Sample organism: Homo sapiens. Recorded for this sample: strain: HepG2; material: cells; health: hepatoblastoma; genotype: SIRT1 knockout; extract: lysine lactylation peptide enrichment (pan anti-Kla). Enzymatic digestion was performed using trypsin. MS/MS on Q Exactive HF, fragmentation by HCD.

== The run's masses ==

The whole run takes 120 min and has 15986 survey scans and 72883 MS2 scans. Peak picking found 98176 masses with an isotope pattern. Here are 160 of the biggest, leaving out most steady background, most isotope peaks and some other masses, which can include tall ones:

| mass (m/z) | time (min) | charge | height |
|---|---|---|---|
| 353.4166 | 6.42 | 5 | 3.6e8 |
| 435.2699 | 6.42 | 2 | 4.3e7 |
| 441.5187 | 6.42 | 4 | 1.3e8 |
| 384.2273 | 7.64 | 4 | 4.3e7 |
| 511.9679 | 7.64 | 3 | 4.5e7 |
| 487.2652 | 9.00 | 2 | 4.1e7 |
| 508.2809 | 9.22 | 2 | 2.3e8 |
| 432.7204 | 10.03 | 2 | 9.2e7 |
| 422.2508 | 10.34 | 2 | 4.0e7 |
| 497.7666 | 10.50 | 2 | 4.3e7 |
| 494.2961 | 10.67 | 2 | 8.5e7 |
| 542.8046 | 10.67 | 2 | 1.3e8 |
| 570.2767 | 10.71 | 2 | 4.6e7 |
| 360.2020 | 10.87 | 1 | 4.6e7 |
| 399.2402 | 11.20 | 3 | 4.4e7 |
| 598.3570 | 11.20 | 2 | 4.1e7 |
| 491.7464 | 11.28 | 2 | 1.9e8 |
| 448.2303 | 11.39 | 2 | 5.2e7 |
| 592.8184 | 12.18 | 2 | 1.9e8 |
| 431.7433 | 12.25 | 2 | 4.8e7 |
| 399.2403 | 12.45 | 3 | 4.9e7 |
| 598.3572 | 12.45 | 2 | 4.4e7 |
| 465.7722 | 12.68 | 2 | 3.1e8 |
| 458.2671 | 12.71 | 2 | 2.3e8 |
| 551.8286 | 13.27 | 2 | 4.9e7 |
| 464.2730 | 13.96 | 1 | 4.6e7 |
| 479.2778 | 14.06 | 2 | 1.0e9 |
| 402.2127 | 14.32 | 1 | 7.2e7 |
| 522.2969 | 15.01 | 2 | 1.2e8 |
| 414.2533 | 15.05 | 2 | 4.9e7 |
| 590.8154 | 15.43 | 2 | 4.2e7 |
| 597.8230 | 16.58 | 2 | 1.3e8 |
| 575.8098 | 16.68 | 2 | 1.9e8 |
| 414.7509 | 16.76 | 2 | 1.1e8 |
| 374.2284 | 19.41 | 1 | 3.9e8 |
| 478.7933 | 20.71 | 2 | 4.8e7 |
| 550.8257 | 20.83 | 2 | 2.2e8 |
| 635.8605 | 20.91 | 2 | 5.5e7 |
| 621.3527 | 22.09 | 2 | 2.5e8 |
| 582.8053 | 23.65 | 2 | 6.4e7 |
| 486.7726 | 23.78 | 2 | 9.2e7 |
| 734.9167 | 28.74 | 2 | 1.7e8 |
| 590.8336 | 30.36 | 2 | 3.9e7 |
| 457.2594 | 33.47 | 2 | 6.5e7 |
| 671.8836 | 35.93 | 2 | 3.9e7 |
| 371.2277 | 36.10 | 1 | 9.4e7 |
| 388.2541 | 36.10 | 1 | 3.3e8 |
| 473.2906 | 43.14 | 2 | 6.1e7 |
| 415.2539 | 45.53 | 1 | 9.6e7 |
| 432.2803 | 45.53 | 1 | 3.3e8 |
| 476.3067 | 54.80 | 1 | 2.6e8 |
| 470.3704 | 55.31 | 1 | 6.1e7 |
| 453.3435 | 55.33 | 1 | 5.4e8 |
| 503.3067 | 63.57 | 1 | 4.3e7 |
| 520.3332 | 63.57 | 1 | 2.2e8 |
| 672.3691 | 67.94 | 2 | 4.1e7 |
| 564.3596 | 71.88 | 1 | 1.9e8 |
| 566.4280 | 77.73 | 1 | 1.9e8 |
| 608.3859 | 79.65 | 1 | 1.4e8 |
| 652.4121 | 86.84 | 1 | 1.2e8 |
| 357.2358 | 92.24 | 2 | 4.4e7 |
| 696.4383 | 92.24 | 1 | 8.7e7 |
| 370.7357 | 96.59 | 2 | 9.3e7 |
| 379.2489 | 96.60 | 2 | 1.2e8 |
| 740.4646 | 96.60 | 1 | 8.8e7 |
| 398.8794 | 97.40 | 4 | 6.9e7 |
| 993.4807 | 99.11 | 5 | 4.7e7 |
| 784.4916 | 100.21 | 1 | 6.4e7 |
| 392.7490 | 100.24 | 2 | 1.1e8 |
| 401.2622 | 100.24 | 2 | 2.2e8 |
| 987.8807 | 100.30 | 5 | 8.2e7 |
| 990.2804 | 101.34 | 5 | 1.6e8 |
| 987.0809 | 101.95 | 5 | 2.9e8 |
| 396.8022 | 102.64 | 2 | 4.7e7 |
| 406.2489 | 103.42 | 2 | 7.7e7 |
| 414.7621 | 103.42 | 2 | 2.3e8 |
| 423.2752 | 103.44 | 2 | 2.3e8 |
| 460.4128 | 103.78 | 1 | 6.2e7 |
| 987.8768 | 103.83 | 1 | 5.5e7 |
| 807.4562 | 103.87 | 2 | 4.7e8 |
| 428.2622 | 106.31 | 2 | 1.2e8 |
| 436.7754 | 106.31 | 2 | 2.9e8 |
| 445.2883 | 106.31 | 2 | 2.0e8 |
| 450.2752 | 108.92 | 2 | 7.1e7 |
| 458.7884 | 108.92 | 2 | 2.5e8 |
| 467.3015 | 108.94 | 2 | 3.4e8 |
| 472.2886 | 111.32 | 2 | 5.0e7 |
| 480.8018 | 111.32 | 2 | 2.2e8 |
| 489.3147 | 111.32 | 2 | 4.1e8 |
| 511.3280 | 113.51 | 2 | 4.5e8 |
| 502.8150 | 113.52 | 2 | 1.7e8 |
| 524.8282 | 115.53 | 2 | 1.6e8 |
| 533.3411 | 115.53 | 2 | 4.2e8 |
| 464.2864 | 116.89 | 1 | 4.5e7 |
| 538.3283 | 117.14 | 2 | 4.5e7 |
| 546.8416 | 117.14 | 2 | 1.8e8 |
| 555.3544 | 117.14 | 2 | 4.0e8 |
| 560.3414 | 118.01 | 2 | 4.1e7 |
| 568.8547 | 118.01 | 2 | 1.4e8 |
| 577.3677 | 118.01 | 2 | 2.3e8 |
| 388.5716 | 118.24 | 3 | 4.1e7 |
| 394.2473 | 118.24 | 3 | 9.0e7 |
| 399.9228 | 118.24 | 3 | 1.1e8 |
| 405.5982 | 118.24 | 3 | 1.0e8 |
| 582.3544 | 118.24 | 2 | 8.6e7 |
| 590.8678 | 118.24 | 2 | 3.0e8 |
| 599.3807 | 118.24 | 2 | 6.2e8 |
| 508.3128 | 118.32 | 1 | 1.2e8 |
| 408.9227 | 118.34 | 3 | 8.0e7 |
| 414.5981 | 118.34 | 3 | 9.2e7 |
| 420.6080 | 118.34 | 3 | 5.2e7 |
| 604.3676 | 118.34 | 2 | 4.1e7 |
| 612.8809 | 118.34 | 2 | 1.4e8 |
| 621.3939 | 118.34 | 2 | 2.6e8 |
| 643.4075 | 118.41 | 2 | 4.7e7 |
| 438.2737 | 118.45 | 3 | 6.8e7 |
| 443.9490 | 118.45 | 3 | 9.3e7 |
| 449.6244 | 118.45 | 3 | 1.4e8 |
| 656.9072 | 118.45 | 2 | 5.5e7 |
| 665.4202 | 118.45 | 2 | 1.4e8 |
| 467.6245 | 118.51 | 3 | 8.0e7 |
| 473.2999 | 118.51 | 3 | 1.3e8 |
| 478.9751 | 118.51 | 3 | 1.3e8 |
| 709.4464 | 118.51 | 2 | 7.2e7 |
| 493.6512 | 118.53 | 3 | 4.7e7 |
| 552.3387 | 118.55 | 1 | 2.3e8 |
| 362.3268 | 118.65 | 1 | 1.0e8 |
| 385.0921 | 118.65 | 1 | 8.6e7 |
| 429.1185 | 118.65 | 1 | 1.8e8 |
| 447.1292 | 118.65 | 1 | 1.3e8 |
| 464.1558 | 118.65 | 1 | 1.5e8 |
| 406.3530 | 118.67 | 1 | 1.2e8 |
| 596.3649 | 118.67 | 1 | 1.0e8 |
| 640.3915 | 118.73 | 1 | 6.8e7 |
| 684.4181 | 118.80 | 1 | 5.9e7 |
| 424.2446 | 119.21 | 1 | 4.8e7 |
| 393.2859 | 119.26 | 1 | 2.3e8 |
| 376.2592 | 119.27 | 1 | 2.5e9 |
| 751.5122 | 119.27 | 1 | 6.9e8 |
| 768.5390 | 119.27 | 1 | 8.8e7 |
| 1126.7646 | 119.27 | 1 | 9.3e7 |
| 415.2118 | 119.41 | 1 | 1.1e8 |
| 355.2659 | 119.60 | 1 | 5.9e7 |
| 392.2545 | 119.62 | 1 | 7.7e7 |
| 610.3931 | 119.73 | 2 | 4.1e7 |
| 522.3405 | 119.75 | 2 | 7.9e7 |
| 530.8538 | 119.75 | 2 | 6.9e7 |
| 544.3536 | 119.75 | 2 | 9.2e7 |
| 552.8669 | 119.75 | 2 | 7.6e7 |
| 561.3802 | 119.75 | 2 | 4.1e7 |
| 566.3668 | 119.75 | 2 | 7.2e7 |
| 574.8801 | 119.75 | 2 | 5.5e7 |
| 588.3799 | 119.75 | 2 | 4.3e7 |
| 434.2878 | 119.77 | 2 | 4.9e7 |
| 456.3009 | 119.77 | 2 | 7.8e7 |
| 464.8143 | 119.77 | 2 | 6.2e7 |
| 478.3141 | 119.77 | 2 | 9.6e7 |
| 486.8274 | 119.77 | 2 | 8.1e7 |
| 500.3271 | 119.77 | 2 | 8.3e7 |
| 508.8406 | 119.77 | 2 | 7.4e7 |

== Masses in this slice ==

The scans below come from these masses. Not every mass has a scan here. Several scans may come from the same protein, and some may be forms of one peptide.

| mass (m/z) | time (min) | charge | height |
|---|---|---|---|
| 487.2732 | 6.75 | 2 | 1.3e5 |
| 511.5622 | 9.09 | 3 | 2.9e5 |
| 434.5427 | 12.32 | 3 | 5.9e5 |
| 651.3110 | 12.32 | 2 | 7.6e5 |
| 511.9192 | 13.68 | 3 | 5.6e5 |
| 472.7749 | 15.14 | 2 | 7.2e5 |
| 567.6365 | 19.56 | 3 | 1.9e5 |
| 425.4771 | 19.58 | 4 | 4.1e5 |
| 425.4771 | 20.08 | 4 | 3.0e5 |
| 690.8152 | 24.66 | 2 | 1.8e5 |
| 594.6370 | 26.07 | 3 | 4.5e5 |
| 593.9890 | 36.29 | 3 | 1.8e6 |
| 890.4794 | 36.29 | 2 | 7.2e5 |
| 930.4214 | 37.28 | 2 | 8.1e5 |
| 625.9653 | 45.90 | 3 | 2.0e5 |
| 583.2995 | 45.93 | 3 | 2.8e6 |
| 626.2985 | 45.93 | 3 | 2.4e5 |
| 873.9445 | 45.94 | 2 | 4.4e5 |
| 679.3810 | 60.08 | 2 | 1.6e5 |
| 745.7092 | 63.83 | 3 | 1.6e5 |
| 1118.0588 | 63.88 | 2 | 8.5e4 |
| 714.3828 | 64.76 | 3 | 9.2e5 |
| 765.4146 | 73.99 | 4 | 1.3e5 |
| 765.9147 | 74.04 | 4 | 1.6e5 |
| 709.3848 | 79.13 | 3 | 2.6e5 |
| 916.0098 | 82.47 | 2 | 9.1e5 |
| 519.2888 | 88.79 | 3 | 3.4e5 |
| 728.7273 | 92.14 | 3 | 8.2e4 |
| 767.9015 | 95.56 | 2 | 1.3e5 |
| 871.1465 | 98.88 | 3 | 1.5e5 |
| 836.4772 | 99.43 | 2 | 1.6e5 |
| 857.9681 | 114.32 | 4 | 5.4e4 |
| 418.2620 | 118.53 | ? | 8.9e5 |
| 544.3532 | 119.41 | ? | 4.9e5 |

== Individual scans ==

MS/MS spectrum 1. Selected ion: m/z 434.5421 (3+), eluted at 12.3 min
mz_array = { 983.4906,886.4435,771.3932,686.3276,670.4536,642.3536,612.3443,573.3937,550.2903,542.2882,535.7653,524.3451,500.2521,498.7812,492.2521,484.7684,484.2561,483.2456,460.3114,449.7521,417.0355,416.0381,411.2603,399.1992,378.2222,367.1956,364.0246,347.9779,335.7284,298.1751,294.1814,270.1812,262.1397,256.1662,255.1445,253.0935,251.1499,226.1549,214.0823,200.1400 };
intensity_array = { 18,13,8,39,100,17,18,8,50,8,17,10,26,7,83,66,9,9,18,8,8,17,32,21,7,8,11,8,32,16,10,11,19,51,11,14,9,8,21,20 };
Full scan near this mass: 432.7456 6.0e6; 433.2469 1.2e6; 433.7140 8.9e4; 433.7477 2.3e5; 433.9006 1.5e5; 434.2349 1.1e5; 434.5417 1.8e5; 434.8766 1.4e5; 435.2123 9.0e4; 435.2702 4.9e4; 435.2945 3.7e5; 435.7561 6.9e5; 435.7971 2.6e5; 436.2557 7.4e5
Top hit: SGSSPK(lac)WTHDK
Reliability: fairly high, 90%
Next best: -
Peak assignments: {"262.1397": "y2+", "399.1992": "y3+", "500.2521": "y4+", "686.3276": "y5+", "886.4435": "y6+", "983.4906": "y7+", "492.2521": "y7++", "535.7653": "y8++", "483.2456": "y7-H2O++", "214.0823": "b3-H2O+", "484.2561": "int PK(lac)W"}

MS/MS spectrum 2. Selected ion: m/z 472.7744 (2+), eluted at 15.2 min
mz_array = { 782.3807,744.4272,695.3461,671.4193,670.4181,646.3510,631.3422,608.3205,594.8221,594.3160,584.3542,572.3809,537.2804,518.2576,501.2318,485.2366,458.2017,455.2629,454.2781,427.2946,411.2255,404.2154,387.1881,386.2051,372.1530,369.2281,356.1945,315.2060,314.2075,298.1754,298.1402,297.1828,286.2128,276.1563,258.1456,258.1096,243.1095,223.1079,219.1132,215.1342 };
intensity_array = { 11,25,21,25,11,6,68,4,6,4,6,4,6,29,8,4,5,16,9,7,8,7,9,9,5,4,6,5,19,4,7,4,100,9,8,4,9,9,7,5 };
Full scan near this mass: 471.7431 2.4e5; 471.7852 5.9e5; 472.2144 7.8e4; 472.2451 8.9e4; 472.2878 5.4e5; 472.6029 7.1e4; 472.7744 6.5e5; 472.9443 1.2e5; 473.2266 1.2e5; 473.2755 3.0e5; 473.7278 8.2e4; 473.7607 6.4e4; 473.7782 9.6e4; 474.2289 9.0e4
Top hit: K(lac)LINQEK
Reliability: fairly high, 90%
Next best: -
Peak assignments: {"276.1563": "y2+", "404.2154": "y3+", "518.2576": "y4+", "631.3422": "y5+", "744.4272": "y6+", "314.2075": "b2+", "427.2946": "b3+", "258.1456": "y2-H2O+", "386.2051": "y3-H2O+", "387.1881": "y3-NH3+", "501.2318": "y4-NH3+", "297.1828": "b2-NH3+", "286.2128": "a2+", "243.1095": "int NQ", "258.1096": "int QE", "356.1945": "int INQ", "372.1530": "int NQE", "485.2366": "int INQE"}

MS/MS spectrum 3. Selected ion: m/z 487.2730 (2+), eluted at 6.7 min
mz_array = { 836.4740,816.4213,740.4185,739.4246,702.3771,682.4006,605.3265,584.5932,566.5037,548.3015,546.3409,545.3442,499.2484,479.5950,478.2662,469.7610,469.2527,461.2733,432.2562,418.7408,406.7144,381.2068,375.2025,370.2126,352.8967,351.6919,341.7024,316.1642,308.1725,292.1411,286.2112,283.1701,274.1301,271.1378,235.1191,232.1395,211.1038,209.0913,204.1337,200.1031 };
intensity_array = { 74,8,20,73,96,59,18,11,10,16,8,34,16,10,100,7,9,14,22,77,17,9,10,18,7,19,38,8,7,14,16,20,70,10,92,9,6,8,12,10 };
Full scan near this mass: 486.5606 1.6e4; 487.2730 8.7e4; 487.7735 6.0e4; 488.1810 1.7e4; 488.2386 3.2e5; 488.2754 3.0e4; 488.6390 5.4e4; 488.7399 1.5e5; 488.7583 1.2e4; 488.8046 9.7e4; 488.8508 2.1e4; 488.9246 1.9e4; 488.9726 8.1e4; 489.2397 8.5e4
Top hit: HPGHLK(lac)GR
Reliability: fairly high, 90%
Next best: -
Peak assignments: {"232.1395": "y2+", "432.2562": "y3+", "545.3442": "y4+", "682.4006": "y5+", "341.7024": "y5++", "739.4246": "y6+", "370.2126": "y6++", "836.4740": "y7+", "418.7408": "y7++", "235.1191": "b2+", "292.1411": "b3+", "274.1301": "b3-H2O+", "478.2662": "precursor-H2O++", "308.1725": "int GHL"}

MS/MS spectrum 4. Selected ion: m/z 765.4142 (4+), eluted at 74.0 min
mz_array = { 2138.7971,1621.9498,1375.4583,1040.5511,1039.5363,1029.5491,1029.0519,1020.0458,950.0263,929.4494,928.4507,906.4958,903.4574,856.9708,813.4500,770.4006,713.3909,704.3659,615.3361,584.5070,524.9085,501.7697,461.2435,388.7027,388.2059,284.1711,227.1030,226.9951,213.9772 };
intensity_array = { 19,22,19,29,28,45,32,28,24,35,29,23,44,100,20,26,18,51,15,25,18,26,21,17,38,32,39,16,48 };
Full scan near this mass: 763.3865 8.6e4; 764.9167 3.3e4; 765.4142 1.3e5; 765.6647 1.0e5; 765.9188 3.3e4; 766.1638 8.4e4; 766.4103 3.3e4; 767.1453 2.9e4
Top hit: M(ox)LK(lac)TAAAQVGTSVSSATNTSTRPIITVHK
Reliability: low, 40%
Next best: -
Peak assignments: {"284.1711": "y2+", "813.4500": "y15++", "856.9708": "y16++", "906.4958": "y17++", "950.0263": "y18++", "1029.0519": "y20++", "461.2435": "b3+", "704.3659": "b6+", "388.2059": "b7++", "903.4574": "b8+", "501.7697": "b9++", "1020.0458": "y20-H2O++", "1029.5491": "y20++ 13C"}

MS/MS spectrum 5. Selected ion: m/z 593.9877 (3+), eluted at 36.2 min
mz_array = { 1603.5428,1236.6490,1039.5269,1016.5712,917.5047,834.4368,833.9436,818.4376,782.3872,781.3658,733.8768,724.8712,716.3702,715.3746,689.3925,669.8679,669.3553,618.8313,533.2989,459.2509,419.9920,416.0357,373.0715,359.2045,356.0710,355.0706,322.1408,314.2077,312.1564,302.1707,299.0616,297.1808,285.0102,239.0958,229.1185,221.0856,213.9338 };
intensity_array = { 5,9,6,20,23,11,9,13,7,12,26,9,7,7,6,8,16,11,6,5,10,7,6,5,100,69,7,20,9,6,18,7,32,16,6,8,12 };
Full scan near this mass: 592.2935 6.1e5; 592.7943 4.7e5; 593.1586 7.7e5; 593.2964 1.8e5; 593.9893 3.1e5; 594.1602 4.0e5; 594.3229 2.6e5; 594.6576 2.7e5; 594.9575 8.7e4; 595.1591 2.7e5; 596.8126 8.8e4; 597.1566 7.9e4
Top hit: LK(lac)ETGYVVERPSTTK
Reliability: medium, 75%
Next best: -
Peak assignments: {"533.2989": "y5+", "689.3925": "y6+", "818.4376": "y7+", "917.5047": "y8+", "459.2509": "y8++", "1016.5712": "y9+", "1236.6490": "y11+", "618.8313": "y11++", "669.3553": "y12++", "733.8768": "y13++", "833.9436": "y14++", "314.2077": "b2+", "716.3702": "b12++", "724.8712": "y13-H2O++", "297.1808": "b2-NH3+", "322.1408": "int TGY"}

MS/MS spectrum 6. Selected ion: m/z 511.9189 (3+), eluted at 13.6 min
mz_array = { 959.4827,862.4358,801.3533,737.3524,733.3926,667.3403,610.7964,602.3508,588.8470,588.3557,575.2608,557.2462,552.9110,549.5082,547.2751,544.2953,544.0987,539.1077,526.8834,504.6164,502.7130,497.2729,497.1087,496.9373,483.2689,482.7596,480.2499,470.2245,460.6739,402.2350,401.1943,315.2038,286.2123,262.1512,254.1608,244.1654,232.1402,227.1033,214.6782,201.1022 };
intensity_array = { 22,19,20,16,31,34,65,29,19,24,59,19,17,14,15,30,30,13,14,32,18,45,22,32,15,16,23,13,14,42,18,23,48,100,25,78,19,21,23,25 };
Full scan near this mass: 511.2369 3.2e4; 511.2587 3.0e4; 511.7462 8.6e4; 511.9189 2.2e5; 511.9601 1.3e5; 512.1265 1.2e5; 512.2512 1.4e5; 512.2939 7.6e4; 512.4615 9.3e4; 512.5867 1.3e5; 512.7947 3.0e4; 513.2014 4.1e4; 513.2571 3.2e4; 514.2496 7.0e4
Top hit: RPM(ox)SSPEMK(lac)SAPK
Reliability: medium, 75%
Next best: -
Peak assignments: {"244.1654": "y2+", "315.2038": "y3+", "402.2350": "y4+", "602.3508": "y5+", "733.3926": "y6+", "862.4358": "y7+", "959.4827": "y8+", "480.2499": "y8++", "254.1608": "b2+", "401.1943": "b3+", "201.1022": "b3++", "575.2608": "b5+", "801.3533": "b7+", "470.2245": "b4-H2O+", "557.2462": "b5-H2O+"}

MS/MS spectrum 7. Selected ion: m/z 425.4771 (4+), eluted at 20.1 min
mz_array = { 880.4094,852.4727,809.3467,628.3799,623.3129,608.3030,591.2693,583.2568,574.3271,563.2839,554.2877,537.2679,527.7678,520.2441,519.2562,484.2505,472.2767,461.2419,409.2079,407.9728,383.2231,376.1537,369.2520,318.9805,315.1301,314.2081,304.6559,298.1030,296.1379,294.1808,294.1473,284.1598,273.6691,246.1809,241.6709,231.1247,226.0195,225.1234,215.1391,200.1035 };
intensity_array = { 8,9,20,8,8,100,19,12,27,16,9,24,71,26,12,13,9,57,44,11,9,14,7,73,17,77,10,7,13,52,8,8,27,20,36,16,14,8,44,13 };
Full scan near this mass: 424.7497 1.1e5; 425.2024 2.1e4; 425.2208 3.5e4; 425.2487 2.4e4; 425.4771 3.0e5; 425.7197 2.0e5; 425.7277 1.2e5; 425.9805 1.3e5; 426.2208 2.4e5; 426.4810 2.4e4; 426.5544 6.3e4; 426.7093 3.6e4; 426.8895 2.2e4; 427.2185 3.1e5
Top hit: IK(lac)M(ox)IASDSHRPEVK
Reliability: medium, 75%
Next best: -
Peak assignments: {"246.1809": "y2+", "472.2767": "y4+", "628.3799": "y5+", "383.2231": "y6++", "852.4727": "y7+", "484.2505": "y8++", "527.7678": "y9++", "563.2839": "y10++", "314.2081": "b2+", "461.2419": "b3+", "231.1247": "b3++", "574.3271": "b4+", "519.2562": "y9-NH3++", "554.2877": "y10-H2O++"}

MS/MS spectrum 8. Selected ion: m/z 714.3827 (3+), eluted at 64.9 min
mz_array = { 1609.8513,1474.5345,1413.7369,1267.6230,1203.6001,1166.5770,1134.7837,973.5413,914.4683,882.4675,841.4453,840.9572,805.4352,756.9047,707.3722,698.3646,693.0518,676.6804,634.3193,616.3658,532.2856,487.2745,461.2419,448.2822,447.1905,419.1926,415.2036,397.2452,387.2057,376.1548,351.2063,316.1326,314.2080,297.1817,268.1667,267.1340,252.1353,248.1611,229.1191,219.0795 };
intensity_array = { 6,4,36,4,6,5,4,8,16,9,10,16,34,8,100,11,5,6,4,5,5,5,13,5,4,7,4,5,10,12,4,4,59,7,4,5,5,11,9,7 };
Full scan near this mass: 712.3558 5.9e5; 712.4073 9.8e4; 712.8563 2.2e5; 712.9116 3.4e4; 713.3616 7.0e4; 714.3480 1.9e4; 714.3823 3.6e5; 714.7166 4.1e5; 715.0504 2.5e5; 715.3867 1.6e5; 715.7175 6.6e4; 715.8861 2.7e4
Top hit: LK(lac)M(ox)APVPLDDSNRPASLTK
Reliability: medium, 75%
Next best: -
Peak assignments: {"248.1611": "y2+", "448.2822": "y4+", "616.3658": "y6+", "973.5413": "y9+", "487.2745": "y9++", "1203.6001": "y11+", "1413.7369": "y13+", "707.3722": "y13++", "756.9047": "y14++", "1609.8513": "y15+", "805.4352": "y15++", "840.9572": "y16++", "914.4683": "y17++", "314.2080": "b2+", "461.2419": "b3+", "532.2856": "b4+", "698.3646": "y13-H2O++", "882.4675": "y17-CH4SO++", "297.1817": "b2-NH3+", "397.2452": "b3-CH4SO+", "693.0518": "precursor-CH4SO+++", "219.0795": "int M(ox)A", "229.1191": "int LD", "268.1667": "int APV", "316.1326": "int M(ox)AP", "415.2036": "int M(ox)APV"}

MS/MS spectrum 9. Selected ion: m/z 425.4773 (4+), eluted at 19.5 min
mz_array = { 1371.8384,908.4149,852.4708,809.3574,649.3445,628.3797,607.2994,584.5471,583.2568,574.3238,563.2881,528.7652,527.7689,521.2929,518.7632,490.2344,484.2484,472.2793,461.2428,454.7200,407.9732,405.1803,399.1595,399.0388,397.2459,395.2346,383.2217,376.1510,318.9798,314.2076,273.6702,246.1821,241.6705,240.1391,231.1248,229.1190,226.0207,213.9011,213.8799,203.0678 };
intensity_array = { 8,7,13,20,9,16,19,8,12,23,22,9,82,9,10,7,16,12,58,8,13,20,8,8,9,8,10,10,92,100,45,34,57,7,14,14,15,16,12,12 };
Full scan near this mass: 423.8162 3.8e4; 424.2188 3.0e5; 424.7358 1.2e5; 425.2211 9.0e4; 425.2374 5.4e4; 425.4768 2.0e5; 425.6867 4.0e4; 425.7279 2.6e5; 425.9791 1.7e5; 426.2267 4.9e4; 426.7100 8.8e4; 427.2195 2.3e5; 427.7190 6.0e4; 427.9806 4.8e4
Top hit: IK(lac)M(ox)IASDSHRPEVK
Reliability: medium, 75%
Next best: -
Peak assignments: {"246.1821": "y2+", "472.2793": "y4+", "628.3797": "y5+", "383.2217": "y6++", "852.4708": "y7+", "484.2484": "y8++", "527.7689": "y9++", "563.2881": "y10++", "314.2076": "b2+", "461.2428": "b3+", "231.1248": "b3++", "574.3238": "b4+", "518.7632": "y9-H2O++", "397.2459": "b3-CH4SO+", "203.0678": "int SD", "229.1190": "int EV"}

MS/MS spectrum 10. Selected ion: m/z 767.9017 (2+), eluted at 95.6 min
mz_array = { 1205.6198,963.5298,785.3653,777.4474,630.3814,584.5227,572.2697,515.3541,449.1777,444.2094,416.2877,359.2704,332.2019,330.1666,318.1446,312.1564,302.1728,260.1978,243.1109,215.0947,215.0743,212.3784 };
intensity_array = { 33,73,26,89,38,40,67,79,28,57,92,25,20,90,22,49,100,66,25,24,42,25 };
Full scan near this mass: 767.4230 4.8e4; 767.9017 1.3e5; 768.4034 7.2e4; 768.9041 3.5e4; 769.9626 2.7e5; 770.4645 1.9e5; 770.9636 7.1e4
Top hit: K(lac)ENQWFDVGVIK
Reliability: medium, 75%
Next best: -
Peak assignments: {"260.1978": "y2+", "359.2704": "y3+", "416.2877": "y4+", "515.3541": "y5+", "630.3814": "y6+", "777.4474": "y7+", "963.5298": "y8+", "1205.6198": "y10+", "330.1666": "b2+", "444.2094": "b3+", "572.2697": "b4+", "312.1564": "b2-H2O+", "302.1728": "a2+", "243.1109": "int NQ"}

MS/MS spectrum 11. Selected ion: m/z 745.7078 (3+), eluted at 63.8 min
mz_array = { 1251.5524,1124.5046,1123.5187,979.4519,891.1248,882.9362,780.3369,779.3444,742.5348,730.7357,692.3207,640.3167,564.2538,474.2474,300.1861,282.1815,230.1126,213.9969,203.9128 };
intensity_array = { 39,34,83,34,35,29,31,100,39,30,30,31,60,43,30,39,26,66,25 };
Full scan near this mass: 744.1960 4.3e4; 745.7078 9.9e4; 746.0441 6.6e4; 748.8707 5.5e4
Top hit: ISVATGALEAAQGSK(lac)SQC(cam)QTR
Reliability: low, 40%
Next best: -
Peak assignments: {"564.2538": "y4+", "692.3207": "y5+", "779.3444": "y6+", "979.4519": "y7+", "1123.5187": "y9+", "1251.5524": "y10+", "300.1861": "b3+", "282.1815": "b3-H2O+", "230.1126": "int QT"}

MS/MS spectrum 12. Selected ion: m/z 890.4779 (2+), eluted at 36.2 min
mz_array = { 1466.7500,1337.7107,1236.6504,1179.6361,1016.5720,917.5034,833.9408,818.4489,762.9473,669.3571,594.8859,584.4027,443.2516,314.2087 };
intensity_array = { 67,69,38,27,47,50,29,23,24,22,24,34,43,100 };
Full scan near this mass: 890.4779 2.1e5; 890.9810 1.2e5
Top hit: LK(lac)ETGYVVERPSTTK
Reliability: medium, 75%
Next best: -
Peak assignments: {"818.4489": "y7+", "917.5034": "y8+", "1016.5720": "y9+", "1179.6361": "y10+", "1236.6504": "y11+", "1337.7107": "y12+", "669.3571": "y12++", "1466.7500": "y13+", "833.9408": "y14++", "314.2087": "b2+", "443.2516": "b3+"}

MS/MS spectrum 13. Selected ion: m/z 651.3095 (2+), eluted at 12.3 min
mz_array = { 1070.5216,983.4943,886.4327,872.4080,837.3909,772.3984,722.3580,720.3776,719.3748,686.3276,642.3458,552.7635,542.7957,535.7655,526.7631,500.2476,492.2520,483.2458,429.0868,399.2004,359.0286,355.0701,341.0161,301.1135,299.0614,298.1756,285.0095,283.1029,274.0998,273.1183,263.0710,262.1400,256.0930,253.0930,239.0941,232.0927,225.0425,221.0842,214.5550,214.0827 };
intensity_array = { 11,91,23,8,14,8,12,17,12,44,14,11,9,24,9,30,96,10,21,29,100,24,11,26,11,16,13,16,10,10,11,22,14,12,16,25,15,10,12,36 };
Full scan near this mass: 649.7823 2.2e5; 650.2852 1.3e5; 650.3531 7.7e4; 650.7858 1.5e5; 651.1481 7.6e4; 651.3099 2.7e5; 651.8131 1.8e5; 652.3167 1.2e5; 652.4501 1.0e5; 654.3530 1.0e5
The same neutral mass as scan 1, at another charge and at about the same time. The peaks in common include that scan's y2+, y3+, y4+, y5+, y6+, y7+, y7++ and y8++.
Top hit: SGSSPK(lac)WTHDK
Reliability: medium, 75%
Next best: -
Peak assignments: {"262.1400": "y2+", "399.2004": "y3+", "500.2476": "y4+", "686.3276": "y5+", "886.4327": "y6+", "983.4943": "y7+", "492.2520": "y7++", "1070.5216": "y8+", "535.7655": "y8++", "232.0927": "b3+", "483.2458": "y7-H2O++", "526.7631": "y8-H2O++", "214.0827": "b3-H2O+", "301.1135": "b4-H2O+", "253.0930": "int HD", "298.1756": "int PK(lac)", "722.3580": "int PK(lac)WTH", "837.3909": "int PK(lac)WTHD"}

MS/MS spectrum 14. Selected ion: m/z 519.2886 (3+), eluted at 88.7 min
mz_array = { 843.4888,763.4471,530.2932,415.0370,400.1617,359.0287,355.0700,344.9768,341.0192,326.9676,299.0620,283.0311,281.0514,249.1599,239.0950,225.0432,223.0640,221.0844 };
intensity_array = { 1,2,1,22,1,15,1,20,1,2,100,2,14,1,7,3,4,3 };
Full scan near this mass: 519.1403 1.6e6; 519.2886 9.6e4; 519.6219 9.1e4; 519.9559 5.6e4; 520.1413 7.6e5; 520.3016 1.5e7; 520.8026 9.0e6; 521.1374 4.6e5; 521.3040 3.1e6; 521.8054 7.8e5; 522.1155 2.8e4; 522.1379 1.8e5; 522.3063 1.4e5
Top hit: SIFDHIK(lac)LPQASK
Reliability: very low, 35%
Next best: -
Peak assignments: {"530.2932": "y5+", "843.4888": "y7+"}

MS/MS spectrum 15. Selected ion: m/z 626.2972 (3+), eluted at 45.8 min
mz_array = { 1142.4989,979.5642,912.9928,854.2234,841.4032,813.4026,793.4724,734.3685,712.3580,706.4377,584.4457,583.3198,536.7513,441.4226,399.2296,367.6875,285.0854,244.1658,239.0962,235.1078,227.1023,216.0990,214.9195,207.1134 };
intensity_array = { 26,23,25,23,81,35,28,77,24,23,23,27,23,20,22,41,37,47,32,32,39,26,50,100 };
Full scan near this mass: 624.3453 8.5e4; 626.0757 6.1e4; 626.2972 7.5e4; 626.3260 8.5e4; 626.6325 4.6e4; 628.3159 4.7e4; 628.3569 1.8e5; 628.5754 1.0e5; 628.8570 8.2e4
Top hit: RPK(lac)EEEWDPEYTPK with an M+1 precursor
Reliability: low, 40%
Next best: -
Peak assignments: {"244.1658": "y2+", "734.3685": "y6+", "367.6875": "y6++", "583.3198": "b4+", "712.3580": "b5+", "841.4032": "b6+", "1142.4989": "b8+", "813.4026": "a6+"}

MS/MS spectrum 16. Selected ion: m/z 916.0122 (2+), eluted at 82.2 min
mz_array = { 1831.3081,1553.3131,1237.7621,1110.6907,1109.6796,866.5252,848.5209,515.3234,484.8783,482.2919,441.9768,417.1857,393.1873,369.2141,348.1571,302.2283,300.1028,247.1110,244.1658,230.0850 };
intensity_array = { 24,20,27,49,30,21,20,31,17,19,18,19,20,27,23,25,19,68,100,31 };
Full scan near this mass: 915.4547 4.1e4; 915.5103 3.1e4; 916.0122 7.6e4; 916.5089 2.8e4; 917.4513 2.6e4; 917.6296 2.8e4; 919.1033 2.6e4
Top hit: VM(ox)TSGTGAPAK(lac)IITAVPK with an M+1 precursor
Reliability: low, 40%
Next best: -
Peak assignments: {"244.1658": "y2+", "515.3234": "y5+", "1109.6796": "y10+", "1237.7621": "y12+", "247.1110": "b2+", "348.1571": "b3+", "417.1857": "b4-H2O+", "369.2141": "int PAK(lac)", "1110.6907": "y10+ 13C"}

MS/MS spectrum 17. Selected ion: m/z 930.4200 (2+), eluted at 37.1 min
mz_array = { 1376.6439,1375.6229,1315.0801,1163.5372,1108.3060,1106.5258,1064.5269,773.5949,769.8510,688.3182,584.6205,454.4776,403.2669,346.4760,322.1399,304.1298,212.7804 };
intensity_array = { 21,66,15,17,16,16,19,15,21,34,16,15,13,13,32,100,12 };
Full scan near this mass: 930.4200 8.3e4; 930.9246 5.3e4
Top hit: SSFYPDGGDQETAK(lac)TGK
Reliability: very low, 30%
Next best: SSFYPDGGDQETAKTGK(lac) [very low, 5%]
Peak assignments for the first candidate: {"1106.5258": "y10+", "1163.5372": "y11+", "1375.6229": "y13+", "688.3182": "y13++", "769.8510": "y14++", "322.1399": "b3+", "304.1298": "b3-H2O+"}

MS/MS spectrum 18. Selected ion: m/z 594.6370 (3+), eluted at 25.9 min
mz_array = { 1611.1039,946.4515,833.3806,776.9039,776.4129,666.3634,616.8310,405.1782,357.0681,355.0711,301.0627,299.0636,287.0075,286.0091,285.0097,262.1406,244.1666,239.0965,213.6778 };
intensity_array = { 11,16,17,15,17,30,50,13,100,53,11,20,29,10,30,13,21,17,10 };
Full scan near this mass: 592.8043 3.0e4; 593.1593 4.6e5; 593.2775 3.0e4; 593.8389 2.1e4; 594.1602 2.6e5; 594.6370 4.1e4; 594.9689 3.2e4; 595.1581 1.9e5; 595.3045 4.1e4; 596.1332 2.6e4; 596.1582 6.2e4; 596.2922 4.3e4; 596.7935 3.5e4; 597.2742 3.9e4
Top hit: ETGYVVERPSTTK(lac)DK
Reliability: very low, 30%
Next best: -
Peak assignments: {"262.1406": "y2+", "616.8310": "y10++", "666.3634": "y11++", "776.4129": "y13++"}

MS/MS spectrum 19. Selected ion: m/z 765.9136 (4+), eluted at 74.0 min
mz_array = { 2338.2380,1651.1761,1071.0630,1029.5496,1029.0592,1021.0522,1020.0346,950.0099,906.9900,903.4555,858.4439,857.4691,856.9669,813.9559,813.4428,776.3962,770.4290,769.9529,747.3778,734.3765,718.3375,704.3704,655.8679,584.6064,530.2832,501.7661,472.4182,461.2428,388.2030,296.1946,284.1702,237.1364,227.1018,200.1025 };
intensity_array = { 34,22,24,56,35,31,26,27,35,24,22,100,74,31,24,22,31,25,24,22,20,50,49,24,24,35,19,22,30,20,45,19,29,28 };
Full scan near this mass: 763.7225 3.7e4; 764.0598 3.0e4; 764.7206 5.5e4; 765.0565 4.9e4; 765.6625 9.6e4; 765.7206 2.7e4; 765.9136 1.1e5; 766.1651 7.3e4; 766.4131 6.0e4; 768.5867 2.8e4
Top hit: M(ox)LK(lac)TAAAQVGTSVSSATNTSTRPIITVHK with an M+2 precursor
Reliability: low, 40%
Next best: -
Peak assignments: {"284.1702": "y2+", "813.4428": "y15++", "856.9669": "y16++", "950.0099": "y18++", "1029.0592": "y20++", "461.2428": "b3+", "704.3704": "b6+", "388.2030": "b7++", "903.4555": "b8+", "501.7661": "b9++", "530.2832": "b10++", "1020.0346": "y20-H2O++", "2338.2380": "y23-NH3+", "200.1025": "int AQ", "857.4691": "y16++ 13C"}

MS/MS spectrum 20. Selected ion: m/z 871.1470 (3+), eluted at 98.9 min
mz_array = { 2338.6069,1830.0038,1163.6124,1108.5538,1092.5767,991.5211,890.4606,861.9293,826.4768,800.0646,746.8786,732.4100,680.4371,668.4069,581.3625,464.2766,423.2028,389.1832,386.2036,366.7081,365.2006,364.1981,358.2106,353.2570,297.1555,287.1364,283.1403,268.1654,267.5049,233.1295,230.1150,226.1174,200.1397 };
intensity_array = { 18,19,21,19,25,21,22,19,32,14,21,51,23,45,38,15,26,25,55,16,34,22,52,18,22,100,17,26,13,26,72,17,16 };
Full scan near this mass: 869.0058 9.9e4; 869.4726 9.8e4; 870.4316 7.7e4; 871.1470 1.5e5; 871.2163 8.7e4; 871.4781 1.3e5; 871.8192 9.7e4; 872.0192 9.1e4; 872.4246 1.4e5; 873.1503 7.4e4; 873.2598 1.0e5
Top hit: TQGVPAVLK(lac)VTGPQATTGTPLVTM(ox)R
Reliability: low, 40%
Next best: -
Peak assignments: {"423.2028": "y3+", "732.4100": "y6+", "366.7081": "y6++", "991.5211": "y9+", "1092.5767": "y10+", "1163.6124": "y11+", "230.1150": "b2+", "287.1364": "b3+", "386.2036": "b4+", "668.4069": "y6-CH4SO+", "826.4768": "y8-CH4SO+", "358.2106": "a4+", "226.1174": "int PQ", "268.1654": "int VPA", "283.1403": "int GPQ", "297.1555": "int PQA", "680.4371": "int PAVLK(lac)V"}

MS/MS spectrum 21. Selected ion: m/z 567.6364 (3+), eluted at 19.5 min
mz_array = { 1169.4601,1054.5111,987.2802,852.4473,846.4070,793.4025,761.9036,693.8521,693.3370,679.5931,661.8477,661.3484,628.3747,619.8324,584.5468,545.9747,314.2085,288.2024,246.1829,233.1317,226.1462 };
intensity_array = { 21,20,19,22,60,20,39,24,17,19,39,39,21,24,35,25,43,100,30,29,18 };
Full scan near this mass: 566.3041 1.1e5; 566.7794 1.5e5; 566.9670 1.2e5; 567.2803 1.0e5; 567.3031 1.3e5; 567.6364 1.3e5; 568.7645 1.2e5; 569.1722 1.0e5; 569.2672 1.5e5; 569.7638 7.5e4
Top hit: IK(lac)M(ox)IASDSHRPEVK with an M+2 precursor
Reliability: low, 40%
Next best: -
Peak assignments: {"246.1829": "y2+", "628.3747": "y5+", "1054.5111": "y9+", "619.8324": "y11++", "693.3370": "y12++", "793.4025": "y13++", "314.2085": "b2+", "661.3484": "y12-CH4SO++", "661.8477": "y12-CH4SO++ 13C"}

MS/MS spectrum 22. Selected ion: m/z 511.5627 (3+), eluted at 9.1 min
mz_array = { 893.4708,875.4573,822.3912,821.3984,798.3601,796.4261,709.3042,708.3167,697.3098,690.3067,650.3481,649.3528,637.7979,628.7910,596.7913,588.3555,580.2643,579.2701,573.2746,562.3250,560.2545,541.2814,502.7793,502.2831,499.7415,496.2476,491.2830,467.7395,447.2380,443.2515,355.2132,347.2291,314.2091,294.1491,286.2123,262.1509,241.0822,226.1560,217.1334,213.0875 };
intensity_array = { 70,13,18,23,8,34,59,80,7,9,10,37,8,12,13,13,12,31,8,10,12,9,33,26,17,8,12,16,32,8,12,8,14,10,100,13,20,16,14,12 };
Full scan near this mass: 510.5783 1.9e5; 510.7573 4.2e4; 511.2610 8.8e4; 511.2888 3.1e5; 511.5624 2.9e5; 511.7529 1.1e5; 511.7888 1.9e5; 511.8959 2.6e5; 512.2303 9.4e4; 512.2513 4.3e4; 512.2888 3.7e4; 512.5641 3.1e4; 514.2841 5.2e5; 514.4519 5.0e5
Top hit: EEEFK(lac)THHEM(ox)K
Reliability: low, 40%
Next best: -
Peak assignments: {"294.1491": "y2+", "560.2545": "y4+", "697.3098": "y5+", "798.3601": "y6+", "499.7415": "y7++", "573.2746": "y8++", "637.7979": "y9++", "467.7395": "y7-CH4SO++", "628.7910": "y9-H2O++", "241.0822": "b2-H2O+"}

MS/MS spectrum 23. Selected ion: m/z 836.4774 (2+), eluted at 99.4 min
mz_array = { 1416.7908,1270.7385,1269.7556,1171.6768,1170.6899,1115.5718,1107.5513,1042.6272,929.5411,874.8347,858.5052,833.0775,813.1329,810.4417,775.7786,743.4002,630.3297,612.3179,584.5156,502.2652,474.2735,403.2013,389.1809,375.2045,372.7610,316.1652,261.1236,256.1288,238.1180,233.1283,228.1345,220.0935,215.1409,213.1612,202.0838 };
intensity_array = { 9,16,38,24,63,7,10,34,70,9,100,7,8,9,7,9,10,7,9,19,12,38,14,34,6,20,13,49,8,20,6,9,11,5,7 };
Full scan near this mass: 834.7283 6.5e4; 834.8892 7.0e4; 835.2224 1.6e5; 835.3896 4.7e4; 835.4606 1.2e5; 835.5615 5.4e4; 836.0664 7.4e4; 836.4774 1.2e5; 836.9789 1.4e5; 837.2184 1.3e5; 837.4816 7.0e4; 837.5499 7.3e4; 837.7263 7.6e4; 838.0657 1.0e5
Top hit: SPAFVQLAPLSSK(lac)VR
Reliability: low, 40%
Next best: -
Peak assignments: {"858.5052": "y7+", "929.5411": "y8+", "1042.6272": "y9+", "1170.6899": "y10+", "1269.7556": "y11+", "256.1288": "b3+", "403.2013": "b4+", "502.2652": "b5+", "630.3297": "b6+", "743.4002": "b7+", "238.1180": "b3-H2O+", "612.3179": "b6-H2O+", "228.1345": "a3+", "375.2045": "a4+", "474.2735": "a5+", "316.1652": "int PAF"}

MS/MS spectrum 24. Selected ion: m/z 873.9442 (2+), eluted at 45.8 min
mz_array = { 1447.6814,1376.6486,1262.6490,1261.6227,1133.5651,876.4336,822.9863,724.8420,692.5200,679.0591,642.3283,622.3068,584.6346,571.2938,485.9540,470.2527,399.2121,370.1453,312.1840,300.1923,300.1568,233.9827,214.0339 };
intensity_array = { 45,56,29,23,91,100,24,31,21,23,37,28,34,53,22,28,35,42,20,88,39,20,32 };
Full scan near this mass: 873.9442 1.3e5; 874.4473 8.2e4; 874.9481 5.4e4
Top hit: SVLADQGK(lac)SFATASHR
Reliability: medium, 75%
Next best: -
Peak assignments: {"312.1840": "y2+", "399.2121": "y3+", "470.2527": "y4+", "571.2938": "y5+", "642.3283": "y6+", "876.4336": "y8+", "1133.5651": "y10+", "1261.6227": "y11+", "1376.6486": "y12+", "1447.6814": "y13+", "300.1923": "b3+", "622.3068": "y11-H2O++", "300.1568": "int LAD"}

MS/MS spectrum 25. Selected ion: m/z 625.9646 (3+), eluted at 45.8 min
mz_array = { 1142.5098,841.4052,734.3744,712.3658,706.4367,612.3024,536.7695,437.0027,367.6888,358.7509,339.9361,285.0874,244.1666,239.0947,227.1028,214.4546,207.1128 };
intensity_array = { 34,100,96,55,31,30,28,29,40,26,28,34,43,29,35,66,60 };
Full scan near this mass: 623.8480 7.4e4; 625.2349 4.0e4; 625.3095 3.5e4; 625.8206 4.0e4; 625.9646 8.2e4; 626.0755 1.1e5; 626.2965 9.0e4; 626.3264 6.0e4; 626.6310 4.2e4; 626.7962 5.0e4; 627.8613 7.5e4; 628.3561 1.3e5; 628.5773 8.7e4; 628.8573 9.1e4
Top hit: RPK(lac)EEEWDPEYTPK
Reliability: low, 40%
Next best: -
Peak assignments: {"244.1666": "y2+", "734.3744": "y6+", "367.6888": "y6++", "712.3658": "b5+", "841.4052": "b6+", "1142.5098": "b8+", "227.1028": "int PE"}

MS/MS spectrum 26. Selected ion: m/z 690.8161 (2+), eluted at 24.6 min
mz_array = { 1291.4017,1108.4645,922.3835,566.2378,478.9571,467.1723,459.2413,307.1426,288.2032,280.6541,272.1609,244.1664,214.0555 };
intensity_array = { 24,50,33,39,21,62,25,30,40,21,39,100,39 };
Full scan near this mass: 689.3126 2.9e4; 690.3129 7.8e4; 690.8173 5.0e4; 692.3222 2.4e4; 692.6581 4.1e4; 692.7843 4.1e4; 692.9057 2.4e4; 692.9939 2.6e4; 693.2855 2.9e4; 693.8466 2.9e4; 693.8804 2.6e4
Top hit: K(lac)AWNNQVC(cam)C(cam)K with an M+1 precursor
Reliability: fairly high, 90%
Next best: -
Peak assignments: {"307.1426": "y2+", "467.1723": "y3+", "566.2378": "y4+", "922.3835": "y7+", "1108.4645": "y8+", "272.1609": "b2+", "244.1664": "a2+"}

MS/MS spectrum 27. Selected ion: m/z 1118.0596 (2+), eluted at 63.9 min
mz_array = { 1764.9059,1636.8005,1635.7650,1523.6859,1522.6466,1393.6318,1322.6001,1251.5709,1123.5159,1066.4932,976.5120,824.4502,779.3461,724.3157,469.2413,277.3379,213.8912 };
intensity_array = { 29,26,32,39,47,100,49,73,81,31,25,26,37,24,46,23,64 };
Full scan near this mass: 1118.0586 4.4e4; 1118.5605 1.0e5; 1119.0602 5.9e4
Top hit: ISVATGALEAAQGSK(lac)SQC(cam)QTR
Reliability: low, 40%
Next best: -
Peak assignments: {"779.3461": "y6+", "1066.4932": "y8+", "1123.5159": "y9+", "1251.5709": "y10+", "1322.6001": "y11+", "1393.6318": "y12+", "1635.7650": "y14+", "824.4502": "b9-H2O+"}

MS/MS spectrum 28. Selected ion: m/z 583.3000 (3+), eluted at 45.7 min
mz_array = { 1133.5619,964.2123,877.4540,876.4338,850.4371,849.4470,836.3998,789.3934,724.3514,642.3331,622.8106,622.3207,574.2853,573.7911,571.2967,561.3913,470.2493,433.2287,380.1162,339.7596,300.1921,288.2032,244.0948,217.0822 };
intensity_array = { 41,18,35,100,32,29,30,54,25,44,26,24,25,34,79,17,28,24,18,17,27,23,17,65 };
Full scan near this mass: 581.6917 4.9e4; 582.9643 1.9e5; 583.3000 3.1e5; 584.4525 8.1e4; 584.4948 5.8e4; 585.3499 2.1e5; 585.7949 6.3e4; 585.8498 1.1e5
Top hit: SVLADQGK(lac)SFATASHR with an M+1 precursor
Reliability: low, 40%
Next best: -
Peak assignments: {"470.2493": "y4+", "571.2967": "y5+", "642.3331": "y6+", "876.4338": "y8+", "1133.5619": "y10+", "724.3514": "y13++", "300.1921": "b3+", "622.8106": "y11-NH3++", "244.0948": "int DQ"}

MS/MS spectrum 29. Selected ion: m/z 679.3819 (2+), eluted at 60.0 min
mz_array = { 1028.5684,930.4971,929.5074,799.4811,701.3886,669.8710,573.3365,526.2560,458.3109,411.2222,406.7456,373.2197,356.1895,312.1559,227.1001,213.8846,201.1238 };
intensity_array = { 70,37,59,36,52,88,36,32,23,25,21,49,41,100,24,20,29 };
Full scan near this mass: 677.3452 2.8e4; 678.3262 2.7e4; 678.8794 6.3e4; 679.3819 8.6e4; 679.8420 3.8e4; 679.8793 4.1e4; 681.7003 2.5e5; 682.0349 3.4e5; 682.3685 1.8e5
Top hit: QK(lac)VDLQSLPTR with an M+1 precursor
Reliability: fairly high, 90%
Next best: -
Peak assignments: {"373.2197": "y3+", "573.3365": "y5+", "701.3886": "y6+", "929.5074": "y8+", "1028.5684": "y9+", "356.1895": "y3-NH3+", "312.1559": "b2-NH3+", "411.2222": "b3-NH3+", "526.2560": "b4-NH3+", "669.8710": "precursor-H2O++", "201.1238": "int SL"}

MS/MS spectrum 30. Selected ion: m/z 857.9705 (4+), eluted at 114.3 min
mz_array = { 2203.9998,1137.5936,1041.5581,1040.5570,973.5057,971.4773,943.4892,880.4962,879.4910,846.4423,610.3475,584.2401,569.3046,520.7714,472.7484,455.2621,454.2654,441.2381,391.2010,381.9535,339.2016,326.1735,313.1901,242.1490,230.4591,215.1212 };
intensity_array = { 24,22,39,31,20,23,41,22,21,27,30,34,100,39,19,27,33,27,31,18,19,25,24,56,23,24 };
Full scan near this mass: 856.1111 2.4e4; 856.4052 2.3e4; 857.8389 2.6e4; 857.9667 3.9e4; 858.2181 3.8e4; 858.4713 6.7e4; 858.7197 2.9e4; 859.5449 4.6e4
Top hit: LQAAATLTEVANGIESLGVKPDLPPPPSK(lac)APM(ox)K
Reliability: low, 40%
Next best: -
Peak assignments: {"391.2010": "y3+", "846.4423": "y7+", "943.4892": "y8+", "1040.5570": "y9+", "520.7714": "y9++", "1137.5936": "y10+", "569.3046": "y10++", "242.1490": "b2+", "313.1901": "b3+", "455.2621": "b5+", "879.4910": "y8-CH4SO+", "326.1735": "int PDL", "454.2654": "int KPDL", "880.4962": "y8-CH4SO+ 13C", "1041.5581": "y9+ 13C"}

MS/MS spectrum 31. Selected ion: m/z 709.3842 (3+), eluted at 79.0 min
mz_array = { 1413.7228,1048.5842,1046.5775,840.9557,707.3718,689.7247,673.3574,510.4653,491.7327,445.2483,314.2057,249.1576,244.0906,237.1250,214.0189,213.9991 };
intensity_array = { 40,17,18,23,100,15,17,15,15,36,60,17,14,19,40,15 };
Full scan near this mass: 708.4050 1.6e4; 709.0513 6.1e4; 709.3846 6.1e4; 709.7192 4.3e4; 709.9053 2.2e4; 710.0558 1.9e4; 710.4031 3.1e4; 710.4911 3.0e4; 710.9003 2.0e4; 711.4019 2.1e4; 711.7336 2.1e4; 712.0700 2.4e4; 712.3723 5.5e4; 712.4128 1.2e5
Top hit: LK(lac)MAPVPLDDSNRPASLTK with an M+1 precursor
Reliability: low, 40%
Next best: -
Peak assignments: {"1413.7228": "y13+", "707.3718": "y13++", "840.9557": "y16++", "314.2057": "b2+", "445.2483": "b3+"}

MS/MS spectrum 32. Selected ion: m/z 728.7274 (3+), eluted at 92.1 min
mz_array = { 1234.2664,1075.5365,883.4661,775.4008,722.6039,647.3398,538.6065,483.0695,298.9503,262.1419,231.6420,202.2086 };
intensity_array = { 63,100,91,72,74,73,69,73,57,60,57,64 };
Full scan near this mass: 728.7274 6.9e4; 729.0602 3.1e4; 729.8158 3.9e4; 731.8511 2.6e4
Top hit: REEQIVQLLNSVQAK(lac)NDK
Reliability: very low, 30%
Next best: REEQIVQLLNSVQAKNDK(lac) [very low, 5%]
Peak assignments for the first candidate: {"262.1419": "y2+", "647.3398": "y5+", "775.4008": "y6+", "1075.5365": "y9+", "883.4661": "b7+"}

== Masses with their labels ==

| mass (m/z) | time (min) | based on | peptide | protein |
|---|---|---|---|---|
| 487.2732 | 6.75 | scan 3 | HPGHLK(lac)GR | DHX36 |
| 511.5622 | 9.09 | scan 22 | EEEFK(lac)THHEM(ox)K (only a guess) | BCLAF1, if the peptide is right |
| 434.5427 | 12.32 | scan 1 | SGSSPK(lac)WTHDK | BCLAF1 |
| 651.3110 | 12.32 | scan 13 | SGSSPK(lac)WTHDK (uncertain) | BCLAF1, if the peptide is right |
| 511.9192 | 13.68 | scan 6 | RPM(ox)SSPEMK(lac)SAPK (uncertain) | HCFC1, if the peptide is right |
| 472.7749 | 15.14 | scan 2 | K(lac)LINQEK | DHX36 |
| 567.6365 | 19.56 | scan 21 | IK(lac)M(ox)IASDSHRPEVK with an M+2 precursor (only a guess) | BCLAF1, if the peptide is right |
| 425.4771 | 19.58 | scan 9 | IK(lac)M(ox)IASDSHRPEVK (uncertain) | BCLAF1, if the peptide is right |
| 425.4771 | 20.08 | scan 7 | IK(lac)M(ox)IASDSHRPEVK (uncertain) | BCLAF1, if the peptide is right |
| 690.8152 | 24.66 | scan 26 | K(lac)AWNNQVC(cam)C(cam)K with an M+1 precursor | HCFC1 |
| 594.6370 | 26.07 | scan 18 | ETGYVVERPSTTK(lac)DK (only a guess) | BCLAF1, if the peptide is right |
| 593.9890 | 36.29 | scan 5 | LK(lac)ETGYVVERPSTTK (uncertain) | BCLAF1, if the peptide is right |
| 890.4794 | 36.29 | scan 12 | LK(lac)ETGYVVERPSTTK (uncertain) | BCLAF1, if the peptide is right |
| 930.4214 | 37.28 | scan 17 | SSFYPDGGDQETAK(lac)TGK (only a guess) | BCLAF1, if the peptide is right |
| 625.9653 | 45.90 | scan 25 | RPK(lac)EEEWDPEYTPK (only a guess) | BCLAF1, if the peptide is right |
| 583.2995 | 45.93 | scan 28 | SVLADQGK(lac)SFATASHR with an M+1 precursor (only a guess) | BCLAF1, if the peptide is right |
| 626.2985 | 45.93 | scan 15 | RPK(lac)EEEWDPEYTPK with an M+1 precursor (only a guess) | BCLAF1, if the peptide is right |
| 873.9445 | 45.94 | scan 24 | SVLADQGK(lac)SFATASHR (uncertain) | BCLAF1, if the peptide is right |
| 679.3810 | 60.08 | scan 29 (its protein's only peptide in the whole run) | QK(lac)VDLQSLPTR with an M+1 precursor | DPY30 (rests on one peptide) |
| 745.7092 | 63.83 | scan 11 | ISVATGALEAAQGSK(lac)SQC(cam)QTR (only a guess) | HCFC1, if the peptide is right |
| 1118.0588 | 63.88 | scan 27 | ISVATGALEAAQGSK(lac)SQC(cam)QTR (only a guess) | HCFC1, if the peptide is right |
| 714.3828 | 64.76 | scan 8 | LK(lac)M(ox)APVPLDDSNRPASLTK (uncertain) | BCLAF1, if the peptide is right |
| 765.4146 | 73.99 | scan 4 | M(ox)LK(lac)TAAAQVGTSVSSATNTSTRPIITVHK (only a guess) | HCFC1, if the peptide is right |
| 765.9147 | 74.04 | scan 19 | M(ox)LK(lac)TAAAQVGTSVSSATNTSTRPIITVHK with an M+2 precursor (only a guess) | HCFC1, if the peptide is right |
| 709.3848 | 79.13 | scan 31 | LK(lac)MAPVPLDDSNRPASLTK with an M+1 precursor (only a guess) | BCLAF1, if the peptide is right |
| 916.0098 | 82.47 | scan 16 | VM(ox)TSGTGAPAK(lac)IITAVPK with an M+1 precursor (only a guess) | HCFC1, if the peptide is right |
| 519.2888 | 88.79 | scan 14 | SIFDHIK(lac)LPQASK (only a guess) | BCLAF1, if the peptide is right |
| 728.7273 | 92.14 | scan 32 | REEQIVQLLNSVQAK(lac)NDK (only a guess) | DHX36, if the peptide is right |
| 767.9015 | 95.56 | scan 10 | K(lac)ENQWFDVGVIK (uncertain) | HCFC1, if the peptide is right |
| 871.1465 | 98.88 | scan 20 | TQGVPAVLK(lac)VTGPQATTGTPLVTM(ox)R (only a guess) | HCFC1, if the peptide is right |
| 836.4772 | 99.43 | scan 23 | SPAFVQLAPLSSK(lac)VR (only a guess) | HCFC1, if the peptide is right |
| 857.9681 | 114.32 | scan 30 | LQAAATLTEVANGIESLGVKPDLPPPPSK(lac)APM(ox)K (only a guess) | HCFC1, if the peptide is right |
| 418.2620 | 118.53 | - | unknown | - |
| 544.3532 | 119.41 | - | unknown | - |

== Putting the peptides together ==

- Scans 2 and 3: 2 peptides of ATP-dependent DNA/RNA helicase DHX36 (DHX36, Q9H2U1). These scans cover residues 53-60 and 146-152 of its 1008 residues. Scan 32 may belong here too.